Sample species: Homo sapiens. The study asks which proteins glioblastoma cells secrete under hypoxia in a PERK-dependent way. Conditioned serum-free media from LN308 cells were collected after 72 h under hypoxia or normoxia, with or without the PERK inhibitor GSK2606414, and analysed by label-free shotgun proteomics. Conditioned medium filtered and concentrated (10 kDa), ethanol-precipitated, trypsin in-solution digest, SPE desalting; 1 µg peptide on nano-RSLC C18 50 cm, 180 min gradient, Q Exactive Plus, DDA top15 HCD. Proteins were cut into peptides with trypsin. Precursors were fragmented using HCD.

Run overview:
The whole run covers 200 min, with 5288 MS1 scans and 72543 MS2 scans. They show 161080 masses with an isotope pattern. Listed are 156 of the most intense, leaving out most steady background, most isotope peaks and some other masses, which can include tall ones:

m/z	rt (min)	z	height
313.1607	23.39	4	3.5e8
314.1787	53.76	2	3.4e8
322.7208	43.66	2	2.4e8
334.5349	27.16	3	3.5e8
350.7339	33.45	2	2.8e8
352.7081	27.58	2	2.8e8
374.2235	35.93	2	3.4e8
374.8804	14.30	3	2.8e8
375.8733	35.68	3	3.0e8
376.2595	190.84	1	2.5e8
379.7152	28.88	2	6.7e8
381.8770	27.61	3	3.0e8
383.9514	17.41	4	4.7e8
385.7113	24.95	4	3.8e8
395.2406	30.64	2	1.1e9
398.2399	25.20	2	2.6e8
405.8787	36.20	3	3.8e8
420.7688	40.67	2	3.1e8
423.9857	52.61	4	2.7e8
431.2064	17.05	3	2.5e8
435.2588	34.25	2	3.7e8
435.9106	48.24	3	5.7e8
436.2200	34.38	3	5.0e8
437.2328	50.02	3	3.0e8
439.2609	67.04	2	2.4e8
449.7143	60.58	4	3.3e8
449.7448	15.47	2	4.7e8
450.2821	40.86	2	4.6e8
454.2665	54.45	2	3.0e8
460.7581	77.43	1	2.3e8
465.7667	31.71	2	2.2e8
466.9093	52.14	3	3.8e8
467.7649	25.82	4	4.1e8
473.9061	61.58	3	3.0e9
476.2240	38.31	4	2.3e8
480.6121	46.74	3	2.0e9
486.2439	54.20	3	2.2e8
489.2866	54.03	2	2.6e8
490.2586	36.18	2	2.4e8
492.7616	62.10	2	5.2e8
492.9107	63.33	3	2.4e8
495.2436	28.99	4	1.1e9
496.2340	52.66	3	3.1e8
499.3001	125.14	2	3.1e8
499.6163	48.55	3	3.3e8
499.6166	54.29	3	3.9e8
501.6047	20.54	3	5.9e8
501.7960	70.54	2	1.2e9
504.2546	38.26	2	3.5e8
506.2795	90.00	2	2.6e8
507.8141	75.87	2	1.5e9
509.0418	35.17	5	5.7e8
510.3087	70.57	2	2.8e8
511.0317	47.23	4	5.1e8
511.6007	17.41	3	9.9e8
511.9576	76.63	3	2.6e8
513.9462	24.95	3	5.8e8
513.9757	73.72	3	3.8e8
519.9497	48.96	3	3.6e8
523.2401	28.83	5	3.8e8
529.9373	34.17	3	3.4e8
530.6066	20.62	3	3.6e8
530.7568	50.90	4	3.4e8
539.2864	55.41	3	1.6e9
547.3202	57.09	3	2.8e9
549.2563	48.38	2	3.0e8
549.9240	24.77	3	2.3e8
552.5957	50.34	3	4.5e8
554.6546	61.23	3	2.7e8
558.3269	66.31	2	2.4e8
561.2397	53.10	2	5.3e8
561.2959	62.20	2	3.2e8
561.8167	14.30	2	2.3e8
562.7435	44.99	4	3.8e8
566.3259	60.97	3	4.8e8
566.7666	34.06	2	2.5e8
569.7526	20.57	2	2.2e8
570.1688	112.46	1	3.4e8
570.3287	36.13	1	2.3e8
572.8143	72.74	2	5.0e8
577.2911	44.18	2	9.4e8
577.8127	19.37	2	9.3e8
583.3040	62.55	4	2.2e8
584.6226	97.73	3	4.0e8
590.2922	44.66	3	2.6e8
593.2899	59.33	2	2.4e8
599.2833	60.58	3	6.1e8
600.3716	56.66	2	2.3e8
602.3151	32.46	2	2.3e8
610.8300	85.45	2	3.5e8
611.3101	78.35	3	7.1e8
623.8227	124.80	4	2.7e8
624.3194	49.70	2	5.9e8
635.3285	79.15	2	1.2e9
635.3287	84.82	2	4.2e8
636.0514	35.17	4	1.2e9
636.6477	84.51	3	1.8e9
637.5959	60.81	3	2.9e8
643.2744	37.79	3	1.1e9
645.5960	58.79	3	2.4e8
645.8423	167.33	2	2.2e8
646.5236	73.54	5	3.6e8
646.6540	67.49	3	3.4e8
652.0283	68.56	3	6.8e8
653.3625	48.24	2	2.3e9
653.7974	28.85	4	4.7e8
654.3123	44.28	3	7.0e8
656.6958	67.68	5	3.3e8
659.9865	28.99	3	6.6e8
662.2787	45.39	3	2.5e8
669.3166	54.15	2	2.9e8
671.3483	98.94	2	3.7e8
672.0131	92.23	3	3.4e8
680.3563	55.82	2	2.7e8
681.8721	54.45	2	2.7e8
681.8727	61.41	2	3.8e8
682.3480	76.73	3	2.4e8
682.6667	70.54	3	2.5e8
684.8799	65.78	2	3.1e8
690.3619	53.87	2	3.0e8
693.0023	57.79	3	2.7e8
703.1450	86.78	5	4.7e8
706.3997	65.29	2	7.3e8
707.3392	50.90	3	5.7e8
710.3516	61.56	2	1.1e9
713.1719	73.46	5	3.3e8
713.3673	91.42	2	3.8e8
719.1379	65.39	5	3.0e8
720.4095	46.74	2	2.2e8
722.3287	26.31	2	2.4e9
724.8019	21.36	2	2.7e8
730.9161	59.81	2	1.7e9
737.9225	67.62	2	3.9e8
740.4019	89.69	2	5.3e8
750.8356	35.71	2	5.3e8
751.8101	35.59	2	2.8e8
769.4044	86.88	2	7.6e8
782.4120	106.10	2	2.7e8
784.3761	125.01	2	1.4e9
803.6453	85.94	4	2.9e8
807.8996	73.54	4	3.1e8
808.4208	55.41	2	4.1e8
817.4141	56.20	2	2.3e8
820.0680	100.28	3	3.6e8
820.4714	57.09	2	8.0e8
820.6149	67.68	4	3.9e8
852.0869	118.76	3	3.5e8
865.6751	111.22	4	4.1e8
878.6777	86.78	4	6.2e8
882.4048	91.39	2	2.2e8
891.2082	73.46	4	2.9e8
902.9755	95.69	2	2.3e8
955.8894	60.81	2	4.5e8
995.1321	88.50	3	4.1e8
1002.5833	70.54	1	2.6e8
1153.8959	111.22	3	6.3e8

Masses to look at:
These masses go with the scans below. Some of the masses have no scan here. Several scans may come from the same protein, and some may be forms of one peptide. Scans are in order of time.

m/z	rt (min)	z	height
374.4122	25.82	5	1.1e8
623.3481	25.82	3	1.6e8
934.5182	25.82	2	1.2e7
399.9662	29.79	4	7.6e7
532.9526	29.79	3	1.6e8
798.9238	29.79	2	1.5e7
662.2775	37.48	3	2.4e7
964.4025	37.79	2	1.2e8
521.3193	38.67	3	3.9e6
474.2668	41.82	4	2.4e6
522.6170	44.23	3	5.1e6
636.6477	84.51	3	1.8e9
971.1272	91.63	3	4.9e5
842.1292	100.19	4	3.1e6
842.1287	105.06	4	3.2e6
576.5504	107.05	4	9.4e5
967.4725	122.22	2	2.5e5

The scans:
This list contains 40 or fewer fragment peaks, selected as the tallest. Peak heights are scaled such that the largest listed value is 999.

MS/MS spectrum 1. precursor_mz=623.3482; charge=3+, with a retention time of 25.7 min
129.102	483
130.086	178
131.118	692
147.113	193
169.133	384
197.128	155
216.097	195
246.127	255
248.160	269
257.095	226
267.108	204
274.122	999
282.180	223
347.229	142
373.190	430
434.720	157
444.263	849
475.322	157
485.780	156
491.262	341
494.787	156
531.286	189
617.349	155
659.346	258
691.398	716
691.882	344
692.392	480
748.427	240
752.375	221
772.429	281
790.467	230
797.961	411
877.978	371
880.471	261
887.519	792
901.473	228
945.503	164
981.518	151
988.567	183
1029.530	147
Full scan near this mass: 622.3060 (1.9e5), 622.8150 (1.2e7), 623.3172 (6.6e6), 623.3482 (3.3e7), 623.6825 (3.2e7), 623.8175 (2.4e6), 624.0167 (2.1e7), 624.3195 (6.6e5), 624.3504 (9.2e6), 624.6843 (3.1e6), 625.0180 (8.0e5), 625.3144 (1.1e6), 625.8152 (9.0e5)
Ions assigned:
147.113 y_1 +K
248.160 y_2 +T
347.229 y_3 +V
475.322 y_4 +K
691.398 y_6 +SE
790.467 y_7 +V
887.519 y_8 +P
444.263 y_8^2
988.567 y_9 +T
494.787 y_9^2
691.882 y_12^2 +HEK
748.427 y_13^2 +L
797.961 y_14^2 +V
877.978 y_15^2 +C(cam)
274.122 b_2 +LC(cam)
373.190 b_3 +V
752.375 b_6 +LHE
880.471 b_7 +K
981.518 b_8 +T
491.262 b_8^2
129.102 y_1-H2O
130.086 y_1-NH3
485.780 y_9-H2O^2
246.127 a_2
617.349 prec-H2O^3
169.133 internal PV-CO
197.128 internal PV
267.108 internal HE
First choice: LC(cam)VLHEKTPVSEKVTK
Match confidence: confident

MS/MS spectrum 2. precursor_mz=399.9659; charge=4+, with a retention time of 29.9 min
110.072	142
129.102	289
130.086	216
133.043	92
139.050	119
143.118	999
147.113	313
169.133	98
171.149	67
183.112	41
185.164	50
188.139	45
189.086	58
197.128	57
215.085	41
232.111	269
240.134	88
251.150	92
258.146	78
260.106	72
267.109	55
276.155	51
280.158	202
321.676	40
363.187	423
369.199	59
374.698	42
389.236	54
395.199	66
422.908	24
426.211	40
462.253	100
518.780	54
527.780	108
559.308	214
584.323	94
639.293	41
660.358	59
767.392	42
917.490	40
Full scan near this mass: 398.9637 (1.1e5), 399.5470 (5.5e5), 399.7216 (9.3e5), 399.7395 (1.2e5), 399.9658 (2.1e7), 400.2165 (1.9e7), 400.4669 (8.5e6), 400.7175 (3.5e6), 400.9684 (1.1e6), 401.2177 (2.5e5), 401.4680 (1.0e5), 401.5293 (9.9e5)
Ions assigned:
147.113 y_1 +K
276.155 y_2 +E
363.187 y_3 +S
462.253 y_4 +V
559.308 y_5 +P
280.158 y_5^2
660.358 y_6 +T
917.490 y_8 +EK
527.780 y_9^2 +H
584.323 y_10^2 +L
422.908 y_11^3 +V
129.102 y_1-H2O
130.086 y_1-NH3
258.146 y_2-H2O
321.676 y_6-H2O^2
518.780 y_9-H2O^2
143.118 a_1
169.133 internal PV-CO
197.128 internal PV
232.111 internal C(cam)V-CO
251.150 internal LH
260.106 internal C(cam)V
267.109 internal HE
110.072 immonium H
133.043 immonium C(cam)
First choice: (cam)-LC(cam)VLHEKTPVSEK
Match confidence: fairly confident

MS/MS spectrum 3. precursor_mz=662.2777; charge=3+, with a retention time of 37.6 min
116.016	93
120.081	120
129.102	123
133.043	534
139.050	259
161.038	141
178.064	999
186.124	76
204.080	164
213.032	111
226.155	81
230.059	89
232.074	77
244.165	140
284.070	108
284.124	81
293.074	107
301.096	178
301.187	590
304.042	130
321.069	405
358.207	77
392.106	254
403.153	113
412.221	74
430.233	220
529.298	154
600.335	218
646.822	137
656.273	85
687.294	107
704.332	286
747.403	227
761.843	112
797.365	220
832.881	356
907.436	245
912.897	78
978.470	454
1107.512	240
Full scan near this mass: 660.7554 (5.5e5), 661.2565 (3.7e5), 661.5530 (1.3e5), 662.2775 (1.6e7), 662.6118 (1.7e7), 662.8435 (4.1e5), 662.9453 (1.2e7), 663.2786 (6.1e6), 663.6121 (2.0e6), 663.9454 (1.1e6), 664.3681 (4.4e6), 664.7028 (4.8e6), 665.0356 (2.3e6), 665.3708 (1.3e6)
Ions assigned:
244.165 y_2 +PK
301.187 y_3 +G
430.233 y_4 +E
529.298 y_5 +V
600.335 y_6 +A
747.403 y_7 +F
907.436 y_8 +C(cam)
978.470 y_9 +A
1107.512 y_10 +E
646.822 y_11^2 +K(cam)
704.332 y_12^2 +D
761.843 y_13^2 +D
797.365 y_14^2 +A
832.881 y_15^2 +A
912.897 y_16^2 +C(cam)
321.069 b_2 +C(cam)C(cam)
392.106 b_3 +A
129.102 y_1-H2O
226.155 y_2-H2O
412.221 y_4-H2O
133.043 a_1
293.074 a_2
656.273 prec-H2O^3
204.080 internal C(cam)A-CO
232.074 internal C(cam)A
284.124 internal EGP
120.081 immonium F
First choice: C(cam)C(cam)AADDK(cam)EAC(cam)FAVEGPK
Match confidence: leaning

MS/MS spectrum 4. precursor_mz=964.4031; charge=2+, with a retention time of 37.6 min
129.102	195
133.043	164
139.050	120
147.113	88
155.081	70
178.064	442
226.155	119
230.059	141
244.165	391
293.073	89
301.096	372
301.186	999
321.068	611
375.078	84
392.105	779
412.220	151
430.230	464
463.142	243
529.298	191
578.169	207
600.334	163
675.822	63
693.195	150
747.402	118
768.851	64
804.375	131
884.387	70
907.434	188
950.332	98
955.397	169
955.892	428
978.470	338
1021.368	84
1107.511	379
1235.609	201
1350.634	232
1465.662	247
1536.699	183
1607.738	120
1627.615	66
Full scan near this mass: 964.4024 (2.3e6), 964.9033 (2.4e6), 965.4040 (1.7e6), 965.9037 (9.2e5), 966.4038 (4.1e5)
Ions assigned:
147.113 y_1 +K
244.165 y_2 +P
301.186 y_3 +G
430.230 y_4 +E
529.298 y_5 +V
600.334 y_6 +A
747.402 y_7 +F
907.434 y_8 +C(cam)
978.470 y_9 +A
1107.511 y_10 +E
1235.609 y_11 +K
1350.634 y_12 +D
675.822 y_12^2
1465.662 y_13 +D
1536.699 y_14 +A
768.851 y_14^2
1607.738 y_15 +A
804.375 y_15^2
884.387 y_16^2 +C(cam)
321.068 b_2 +C(cam)C(cam)
392.105 b_3 +A
463.142 b_4 +A
578.169 b_5 +D
693.195 b_6 +D
950.332 b_8 +KE
1021.368 b_9 +A
1627.615 b_14
129.102 y_1-H2O
226.155 y_2-H2O
412.220 y_4-H2O
133.043 a_1
293.073 a_2
955.397 prec-H2O^2
955.892 prec-NH3^2
155.081 internal GP
First choice: C(cam)C(cam)AADDKEAC(cam)FAVEGPK
Match confidence: confident

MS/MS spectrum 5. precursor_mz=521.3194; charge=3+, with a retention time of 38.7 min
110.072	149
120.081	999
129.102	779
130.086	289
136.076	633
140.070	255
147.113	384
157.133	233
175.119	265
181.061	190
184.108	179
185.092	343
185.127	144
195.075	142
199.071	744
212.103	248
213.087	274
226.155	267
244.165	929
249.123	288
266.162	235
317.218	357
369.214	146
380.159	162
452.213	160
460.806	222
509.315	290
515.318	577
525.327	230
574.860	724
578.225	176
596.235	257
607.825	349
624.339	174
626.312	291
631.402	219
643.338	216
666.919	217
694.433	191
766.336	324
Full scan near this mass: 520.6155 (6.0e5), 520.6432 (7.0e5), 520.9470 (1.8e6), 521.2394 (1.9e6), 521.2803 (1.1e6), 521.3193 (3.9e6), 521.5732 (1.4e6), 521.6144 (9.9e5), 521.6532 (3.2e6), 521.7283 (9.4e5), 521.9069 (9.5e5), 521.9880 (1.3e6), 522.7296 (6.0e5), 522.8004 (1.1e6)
Ions assigned:
147.113 y_1 +K
244.165 y_2 +P
509.315 y_4 +HK
694.433 y_5 +K(cam)
460.806 y_7^2 +LL
525.327 y_8^2 +E
574.860 y_9^2 +V
631.402 y_10^2 +L
666.919 y_11^2 +A
129.102 y_1-H2O
130.086 y_1-NH3
226.155 y_2-H2O
212.103 b_2-H2O
213.087 b_2-NH3
624.339 b_6-H2O
515.318 prec-H2O^3
110.072 immonium H
First choice: QTALVELLK(cam)HKPK
Match confidence: leaning
Other contenders: QTALVELLKH(cam)KPK (doubtful)
Positional isomers that this scan does not fully resolve.

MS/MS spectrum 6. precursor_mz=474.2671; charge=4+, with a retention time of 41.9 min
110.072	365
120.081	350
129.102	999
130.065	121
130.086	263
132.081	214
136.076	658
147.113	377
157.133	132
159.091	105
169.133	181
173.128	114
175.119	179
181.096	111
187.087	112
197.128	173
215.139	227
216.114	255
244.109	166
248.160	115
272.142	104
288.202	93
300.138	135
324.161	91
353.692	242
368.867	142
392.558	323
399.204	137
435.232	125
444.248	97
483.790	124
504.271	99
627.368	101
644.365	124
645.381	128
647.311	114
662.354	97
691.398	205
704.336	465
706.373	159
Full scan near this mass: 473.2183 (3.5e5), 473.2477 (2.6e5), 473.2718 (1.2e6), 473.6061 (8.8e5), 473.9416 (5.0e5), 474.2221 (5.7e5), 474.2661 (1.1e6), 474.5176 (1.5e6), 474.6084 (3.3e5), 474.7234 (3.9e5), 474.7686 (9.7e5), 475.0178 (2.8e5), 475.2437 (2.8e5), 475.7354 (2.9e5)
Ions assigned:
147.113 y_1 +K
248.160 y_2 +T
691.398 y_6
300.138 b_2 +(+26)-LC(cam)
399.204 b_3 +V
504.271 b_8^2
368.867 b_9^3 +P
129.102 y_1-H2O
130.086 y_1-NH3
272.142 a_2
444.248 internal VSEK
110.072 immonium H
First choice: (+26)-LC(cam)VLHEKTPVSEKVTK
Match confidence: tentative

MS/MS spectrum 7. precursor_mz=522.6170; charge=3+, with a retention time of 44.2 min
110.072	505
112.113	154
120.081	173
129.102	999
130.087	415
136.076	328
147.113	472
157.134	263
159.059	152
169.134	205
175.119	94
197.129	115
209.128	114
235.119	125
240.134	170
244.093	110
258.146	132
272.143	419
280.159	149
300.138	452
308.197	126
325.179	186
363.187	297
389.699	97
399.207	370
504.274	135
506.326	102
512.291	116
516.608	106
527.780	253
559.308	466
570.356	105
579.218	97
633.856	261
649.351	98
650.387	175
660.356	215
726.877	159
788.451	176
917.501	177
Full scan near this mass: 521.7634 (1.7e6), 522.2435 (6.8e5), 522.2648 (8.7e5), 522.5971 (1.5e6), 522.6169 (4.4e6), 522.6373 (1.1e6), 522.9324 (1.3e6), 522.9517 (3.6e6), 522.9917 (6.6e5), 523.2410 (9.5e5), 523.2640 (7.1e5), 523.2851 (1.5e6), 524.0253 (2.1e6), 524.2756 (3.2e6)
Relative to scan 2, the neutral mass is about 31.01 Da lighter. Shared peaks include scan 2's y_1, y_3, y_5, y_5^2, y_6, y_8 and y_9^2.
Ions assigned:
147.113 y_1 +K
363.187 y_3 +SE
559.308 y_5 +PV
280.159 y_5^2
660.356 y_6 +T
788.451 y_7 +K
917.501 y_8 +E
527.780 y_9^2 +H
633.856 y_11^2 +VL
300.138 b_2 +(+26)-LC(cam)
399.207 b_3 +V
512.291 b_4 +L
649.351 b_5 +H
325.179 b_5^2
389.699 b_6^2 +E
504.274 b_8^2 +KT
129.102 y_1-H2O
130.087 y_1-NH3
258.146 y_2-H2O
112.113 a_1
272.143 a_2
516.608 prec-H2O^3
169.134 internal PV-CO
197.129 internal PV
110.072 immonium H
First choice: (+26)-LC(cam)VLHEKTPVSEK
Match confidence: fairly confident

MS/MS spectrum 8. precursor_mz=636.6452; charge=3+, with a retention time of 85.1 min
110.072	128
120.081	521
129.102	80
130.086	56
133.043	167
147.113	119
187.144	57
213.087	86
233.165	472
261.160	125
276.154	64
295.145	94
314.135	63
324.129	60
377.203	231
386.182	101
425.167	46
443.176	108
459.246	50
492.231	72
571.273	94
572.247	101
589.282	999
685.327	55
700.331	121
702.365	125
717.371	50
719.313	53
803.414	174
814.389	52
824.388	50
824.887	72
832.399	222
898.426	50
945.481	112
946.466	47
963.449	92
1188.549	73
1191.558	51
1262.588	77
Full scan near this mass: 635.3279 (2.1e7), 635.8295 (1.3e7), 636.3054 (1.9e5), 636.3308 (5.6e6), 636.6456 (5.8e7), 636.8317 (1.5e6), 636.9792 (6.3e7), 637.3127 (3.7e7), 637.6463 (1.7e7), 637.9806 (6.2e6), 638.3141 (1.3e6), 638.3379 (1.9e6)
Ions assigned:
147.113 y_1 +K
276.154 y_2 +E
377.203 y_3 +T
492.231 y_4 +D
589.282 y_5 +P
295.145 y_5^2
702.365 y_6 +L
803.414 y_7 +T
963.449 y_8 +C(cam)
1191.558 y_10 +DI
1262.588 y_11 +A
700.331 y_12^2 +H
824.388 y_14^2 +TF
261.160 b_2 +LF
717.371 b_6
832.399 b_7 +D
945.481 b_8 +I
129.102 y_1-H2O
130.086 y_1-NH3
571.273 y_5-H2O
814.389 b_7-H2O
1188.549 b_10-H2O
233.165 a_2
213.087 internal PD
314.135 internal PDT
324.129 internal HAD
386.182 internal TFH
443.176 internal PDTE
110.072 immonium H
120.081 immonium F
133.043 immonium C(cam)
824.887 y_14^2 13C
First choice: LFTFHADIC(cam)TLPDTEK
Match confidence: confident

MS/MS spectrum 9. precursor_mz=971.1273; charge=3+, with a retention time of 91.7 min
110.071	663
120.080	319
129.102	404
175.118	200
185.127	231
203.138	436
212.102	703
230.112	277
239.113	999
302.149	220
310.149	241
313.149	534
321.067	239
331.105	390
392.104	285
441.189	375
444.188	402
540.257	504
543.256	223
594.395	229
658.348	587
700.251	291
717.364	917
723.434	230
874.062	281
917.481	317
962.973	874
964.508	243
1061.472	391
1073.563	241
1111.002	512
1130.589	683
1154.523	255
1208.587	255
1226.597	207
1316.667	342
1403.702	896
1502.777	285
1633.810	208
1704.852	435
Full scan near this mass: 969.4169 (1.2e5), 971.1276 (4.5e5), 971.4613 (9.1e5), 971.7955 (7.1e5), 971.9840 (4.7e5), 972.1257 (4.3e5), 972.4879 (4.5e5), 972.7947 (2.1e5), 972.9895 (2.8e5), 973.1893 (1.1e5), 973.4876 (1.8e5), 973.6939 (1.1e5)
Ions assigned:
203.138 y_2 +LA
321.067 b_2 +C(cam)C(cam)
392.104 b_3 +A
700.251 b_12^2
1061.472 b_19^2
1111.002 b_20^2 +V
1154.523 b_21^2 +S
185.127 y_2-H2O
120.080 immonium F
First choice: C(cam)C(cam)AADDKEAC(cam)FAVEGPKLVVSTQTALA
Match confidence: fairly confident

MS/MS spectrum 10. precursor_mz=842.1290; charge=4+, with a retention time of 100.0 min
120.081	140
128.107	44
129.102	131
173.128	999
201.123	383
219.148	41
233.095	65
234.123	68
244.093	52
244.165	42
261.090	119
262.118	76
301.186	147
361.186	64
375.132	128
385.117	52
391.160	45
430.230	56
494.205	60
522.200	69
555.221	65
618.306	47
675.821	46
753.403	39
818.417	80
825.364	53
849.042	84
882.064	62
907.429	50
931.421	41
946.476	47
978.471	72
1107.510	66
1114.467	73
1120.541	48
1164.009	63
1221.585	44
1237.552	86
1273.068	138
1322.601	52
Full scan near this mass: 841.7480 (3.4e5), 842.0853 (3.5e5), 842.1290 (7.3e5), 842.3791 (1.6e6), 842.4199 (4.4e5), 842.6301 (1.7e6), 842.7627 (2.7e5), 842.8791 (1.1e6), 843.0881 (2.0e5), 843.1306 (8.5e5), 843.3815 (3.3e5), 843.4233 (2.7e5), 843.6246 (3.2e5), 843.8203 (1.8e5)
Ions assigned:
244.165 y_2 +PK
301.186 y_3 +G
430.230 y_4 +E
907.429 y_8
978.471 y_9 +A
1107.510 y_10 +E
618.306 y_11^2 +K
675.821 y_12^2 +D
1114.467 y_19^2
1164.009 y_20^2 +V
1237.552 y_21^2 +F
825.364 y_21^3
1273.068 y_22^2 +A
849.042 y_22^3
1322.601 y_23^2 +V
882.064 y_23^3
201.123 b_2 +TV
129.102 y_1-H2O
1120.541 b_10-H2O
173.128 a_2
233.095 internal ME-CO
234.123 internal NF-CO
244.093 internal EN
261.090 internal ME
262.118 internal NF
361.186 internal NFV
375.132 internal MEN
391.160 internal ENF
522.200 internal MENF
120.081 immonium F
First choice: TVMENFVAFVDK(cam)C(cam)C(cam)AADDKEAC(cam)FAVEGPK
Match confidence: tentative
Other contenders: TVMENFVAFVDKC(cam)C(cam)AAD(cam)DKEAC(cam)FAVEGPK (doubtful); TVMENFVAFVD(cam)KC(cam)C(cam)AADDKEAC(cam)FAVEGPK (doubtful)
Positional isomers that this scan does not fully resolve.

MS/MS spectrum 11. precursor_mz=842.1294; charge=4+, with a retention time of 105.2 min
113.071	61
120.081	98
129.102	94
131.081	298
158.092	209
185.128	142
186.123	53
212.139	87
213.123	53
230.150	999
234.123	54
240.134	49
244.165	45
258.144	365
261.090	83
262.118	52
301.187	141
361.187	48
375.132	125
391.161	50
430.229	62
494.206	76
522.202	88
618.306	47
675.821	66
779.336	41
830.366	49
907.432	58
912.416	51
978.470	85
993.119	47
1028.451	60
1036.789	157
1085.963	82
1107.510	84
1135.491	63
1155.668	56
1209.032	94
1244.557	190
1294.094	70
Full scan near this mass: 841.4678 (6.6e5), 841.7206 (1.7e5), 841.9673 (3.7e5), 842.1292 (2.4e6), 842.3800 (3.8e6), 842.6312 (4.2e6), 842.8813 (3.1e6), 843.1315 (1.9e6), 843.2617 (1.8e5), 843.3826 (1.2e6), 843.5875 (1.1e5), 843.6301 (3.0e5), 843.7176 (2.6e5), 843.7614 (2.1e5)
Against scan 4, the neutral mass is about 1437.70 Da heavier. Shared peaks include that scan's y_2, y_3, y_4, y_8, y_9, y_10 and y_12^2.
Ions assigned:
244.165 y_2 +PK
301.187 y_3 +G
430.229 y_4 +E
907.432 y_8
978.470 y_9 +A
1107.510 y_10 +E
618.306 y_11^2 +K
675.821 y_12^2 +D
1028.451 y_18^2
1085.963 y_19^2 +D
1135.491 y_20^2 +V
1209.032 y_21^2 +F
1244.557 y_22^2 +A
1294.094 y_23^2 +V
1036.789 y_27^3
258.144 b_2 +(cam)-TV
779.336 b_6
129.102 y_1-H2O
240.134 b_2-H2O
131.081 a_1
230.150 a_2
361.187 a_3
234.123 internal NF-CO
261.090 internal ME
262.118 internal NF
375.132 internal MEN
391.161 internal ENF
522.202 internal MENF
120.081 immonium F
First choice: (cam)-TVMENFVAFVDKC(cam)C(cam)AADDKEAC(cam)FAVEGPK
Match confidence: leaning

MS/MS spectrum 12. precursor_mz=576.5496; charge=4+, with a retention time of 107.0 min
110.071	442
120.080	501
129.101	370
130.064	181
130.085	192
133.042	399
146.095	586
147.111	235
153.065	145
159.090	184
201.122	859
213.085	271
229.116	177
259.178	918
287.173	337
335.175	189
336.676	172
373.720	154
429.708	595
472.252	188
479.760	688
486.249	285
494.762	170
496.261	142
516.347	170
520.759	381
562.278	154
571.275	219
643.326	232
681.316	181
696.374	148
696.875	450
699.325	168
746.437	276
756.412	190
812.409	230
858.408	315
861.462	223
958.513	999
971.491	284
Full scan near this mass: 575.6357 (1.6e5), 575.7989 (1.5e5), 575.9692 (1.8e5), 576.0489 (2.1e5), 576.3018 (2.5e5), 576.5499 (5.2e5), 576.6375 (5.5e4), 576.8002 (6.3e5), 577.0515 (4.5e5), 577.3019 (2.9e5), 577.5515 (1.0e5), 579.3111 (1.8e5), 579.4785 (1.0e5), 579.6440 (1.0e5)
Ions assigned:
147.111 y_1 +K
516.347 y_4 +KQI
746.437 y_6 +TE
373.720 y_6^2
861.462 y_7 +D
958.513 y_8 +P
479.760 y_8^2
287.173 b_2 +(+26)-LF
336.676 b_5^2 +TFH
858.408 b_7 +AD
429.708 b_7^2
971.491 b_8 +I
486.249 b_8^2
129.101 y_1-H2O
130.085 y_1-NH3
259.178 a_2
201.122 internal DI-CO
213.085 internal PD
229.116 internal DI
699.325 internal PDTEKQ
110.071 immonium H
120.080 immonium F
133.042 immonium C(cam)
First choice: (+26)-LFTFHADIC(cam)TLPDTEKQIK
Match confidence: leaning

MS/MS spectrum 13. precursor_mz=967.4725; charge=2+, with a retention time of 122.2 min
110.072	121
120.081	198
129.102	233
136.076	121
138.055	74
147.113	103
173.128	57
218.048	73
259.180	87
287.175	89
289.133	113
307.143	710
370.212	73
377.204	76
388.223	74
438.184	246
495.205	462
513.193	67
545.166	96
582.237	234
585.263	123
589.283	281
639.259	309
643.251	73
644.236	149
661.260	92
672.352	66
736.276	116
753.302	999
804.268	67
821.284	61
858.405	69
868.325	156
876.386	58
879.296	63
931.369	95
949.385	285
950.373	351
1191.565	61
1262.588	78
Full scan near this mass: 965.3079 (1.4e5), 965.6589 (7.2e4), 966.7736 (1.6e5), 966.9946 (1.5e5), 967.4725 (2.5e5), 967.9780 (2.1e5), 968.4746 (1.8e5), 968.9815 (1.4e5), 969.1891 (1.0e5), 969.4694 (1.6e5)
Against scan 8, the neutral mass is about 26.02 Da heavier. The peaks in common include scan 8's y_1, y_3, y_5, y_10 and y_11. Moved by the same mass: that scan's b_2 to 287.175, b_7 to 858.405.
Ions assigned:
147.113 y_1 +K
377.204 y_3 +TE
589.283 y_5 +PD
1191.565 y_10
1262.588 y_11 +A
287.175 b_2 +(+26)-LF
388.223 b_3 +T
672.352 b_5 +FH
858.405 b_7 +AD
129.102 y_1-H2O
370.212 b_3-H2O
259.180 a_2
110.072 immonium H
120.081 immonium F
First choice: (+26)-LFTFHADIC(cam)TLPDTEK
Match confidence: fairly confident

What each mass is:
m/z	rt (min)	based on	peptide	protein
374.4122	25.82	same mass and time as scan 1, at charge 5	LC(cam)VLHEKTPVSEKVTK	ALB of Bos taurus, a contaminant
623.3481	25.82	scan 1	LC(cam)VLHEKTPVSEKVTK	ALB of Bos taurus, a contaminant
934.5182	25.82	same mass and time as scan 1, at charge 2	LC(cam)VLHEKTPVSEKVTK	ALB of Bos taurus, a contaminant
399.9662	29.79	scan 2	(cam)-LC(cam)VLHEKTPVSEK	ALB of Bos taurus, a contaminant
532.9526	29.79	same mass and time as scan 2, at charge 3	(cam)-LC(cam)VLHEKTPVSEK	ALB of Bos taurus, a contaminant
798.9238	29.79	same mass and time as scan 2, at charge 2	(cam)-LC(cam)VLHEKTPVSEK	ALB of Bos taurus, a contaminant
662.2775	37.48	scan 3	C(cam)C(cam)AADDK(cam)EAC(cam)FAVEGPK (uncertain)	ALB of Bos taurus, a contaminant, if the peptide is right
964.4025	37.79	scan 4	C(cam)C(cam)AADDKEAC(cam)FAVEGPK	ALB of Bos taurus, a contaminant
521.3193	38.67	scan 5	QTALVELLK(cam)HKPK (site uncertain)	ALB of Bos taurus, a contaminant
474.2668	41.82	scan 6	(+26)-LC(cam)VLHEKTPVSEKVTK (only a guess)	ALB of Bos taurus, a contaminant, if the peptide is right
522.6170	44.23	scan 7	(+26)-LC(cam)VLHEKTPVSEK	ALB of Bos taurus, a contaminant
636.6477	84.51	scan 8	LFTFHADIC(cam)TLPDTEK	ALB of Bos taurus, a contaminant
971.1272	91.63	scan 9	C(cam)C(cam)AADDKEAC(cam)FAVEGPKLVVSTQTALA	ALB of Bos taurus, a contaminant
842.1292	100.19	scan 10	TVMENFVAFVDK(cam)C(cam)C(cam)AADDKEAC(cam)FAVEGPK (only a guess)	ALB of Bos taurus, a contaminant, if the peptide is right
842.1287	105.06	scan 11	(cam)-TVMENFVAFVDKC(cam)C(cam)AADDKEAC(cam)FAVEGPK (uncertain)	ALB of Bos taurus, a contaminant, if the peptide is right
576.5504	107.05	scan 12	(+26)-LFTFHADIC(cam)TLPDTEKQIK (uncertain)	ALB of Bos taurus, a contaminant, if the peptide is right
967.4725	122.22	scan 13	(+26)-LFTFHADIC(cam)TLPDTEK	ALB of Bos taurus, a contaminant

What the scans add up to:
- Scans 1, 2, 4, 5, 7, 8, 9 and 13: 6 peptides of Albumin (ALB, P02769, Bos taurus), a common contaminant. These scans cover residues 483-498, 529-544, 549-561 and 581-607 of its 607 residues. Scans 3, 6, 10, 11 and 12 may belong here too.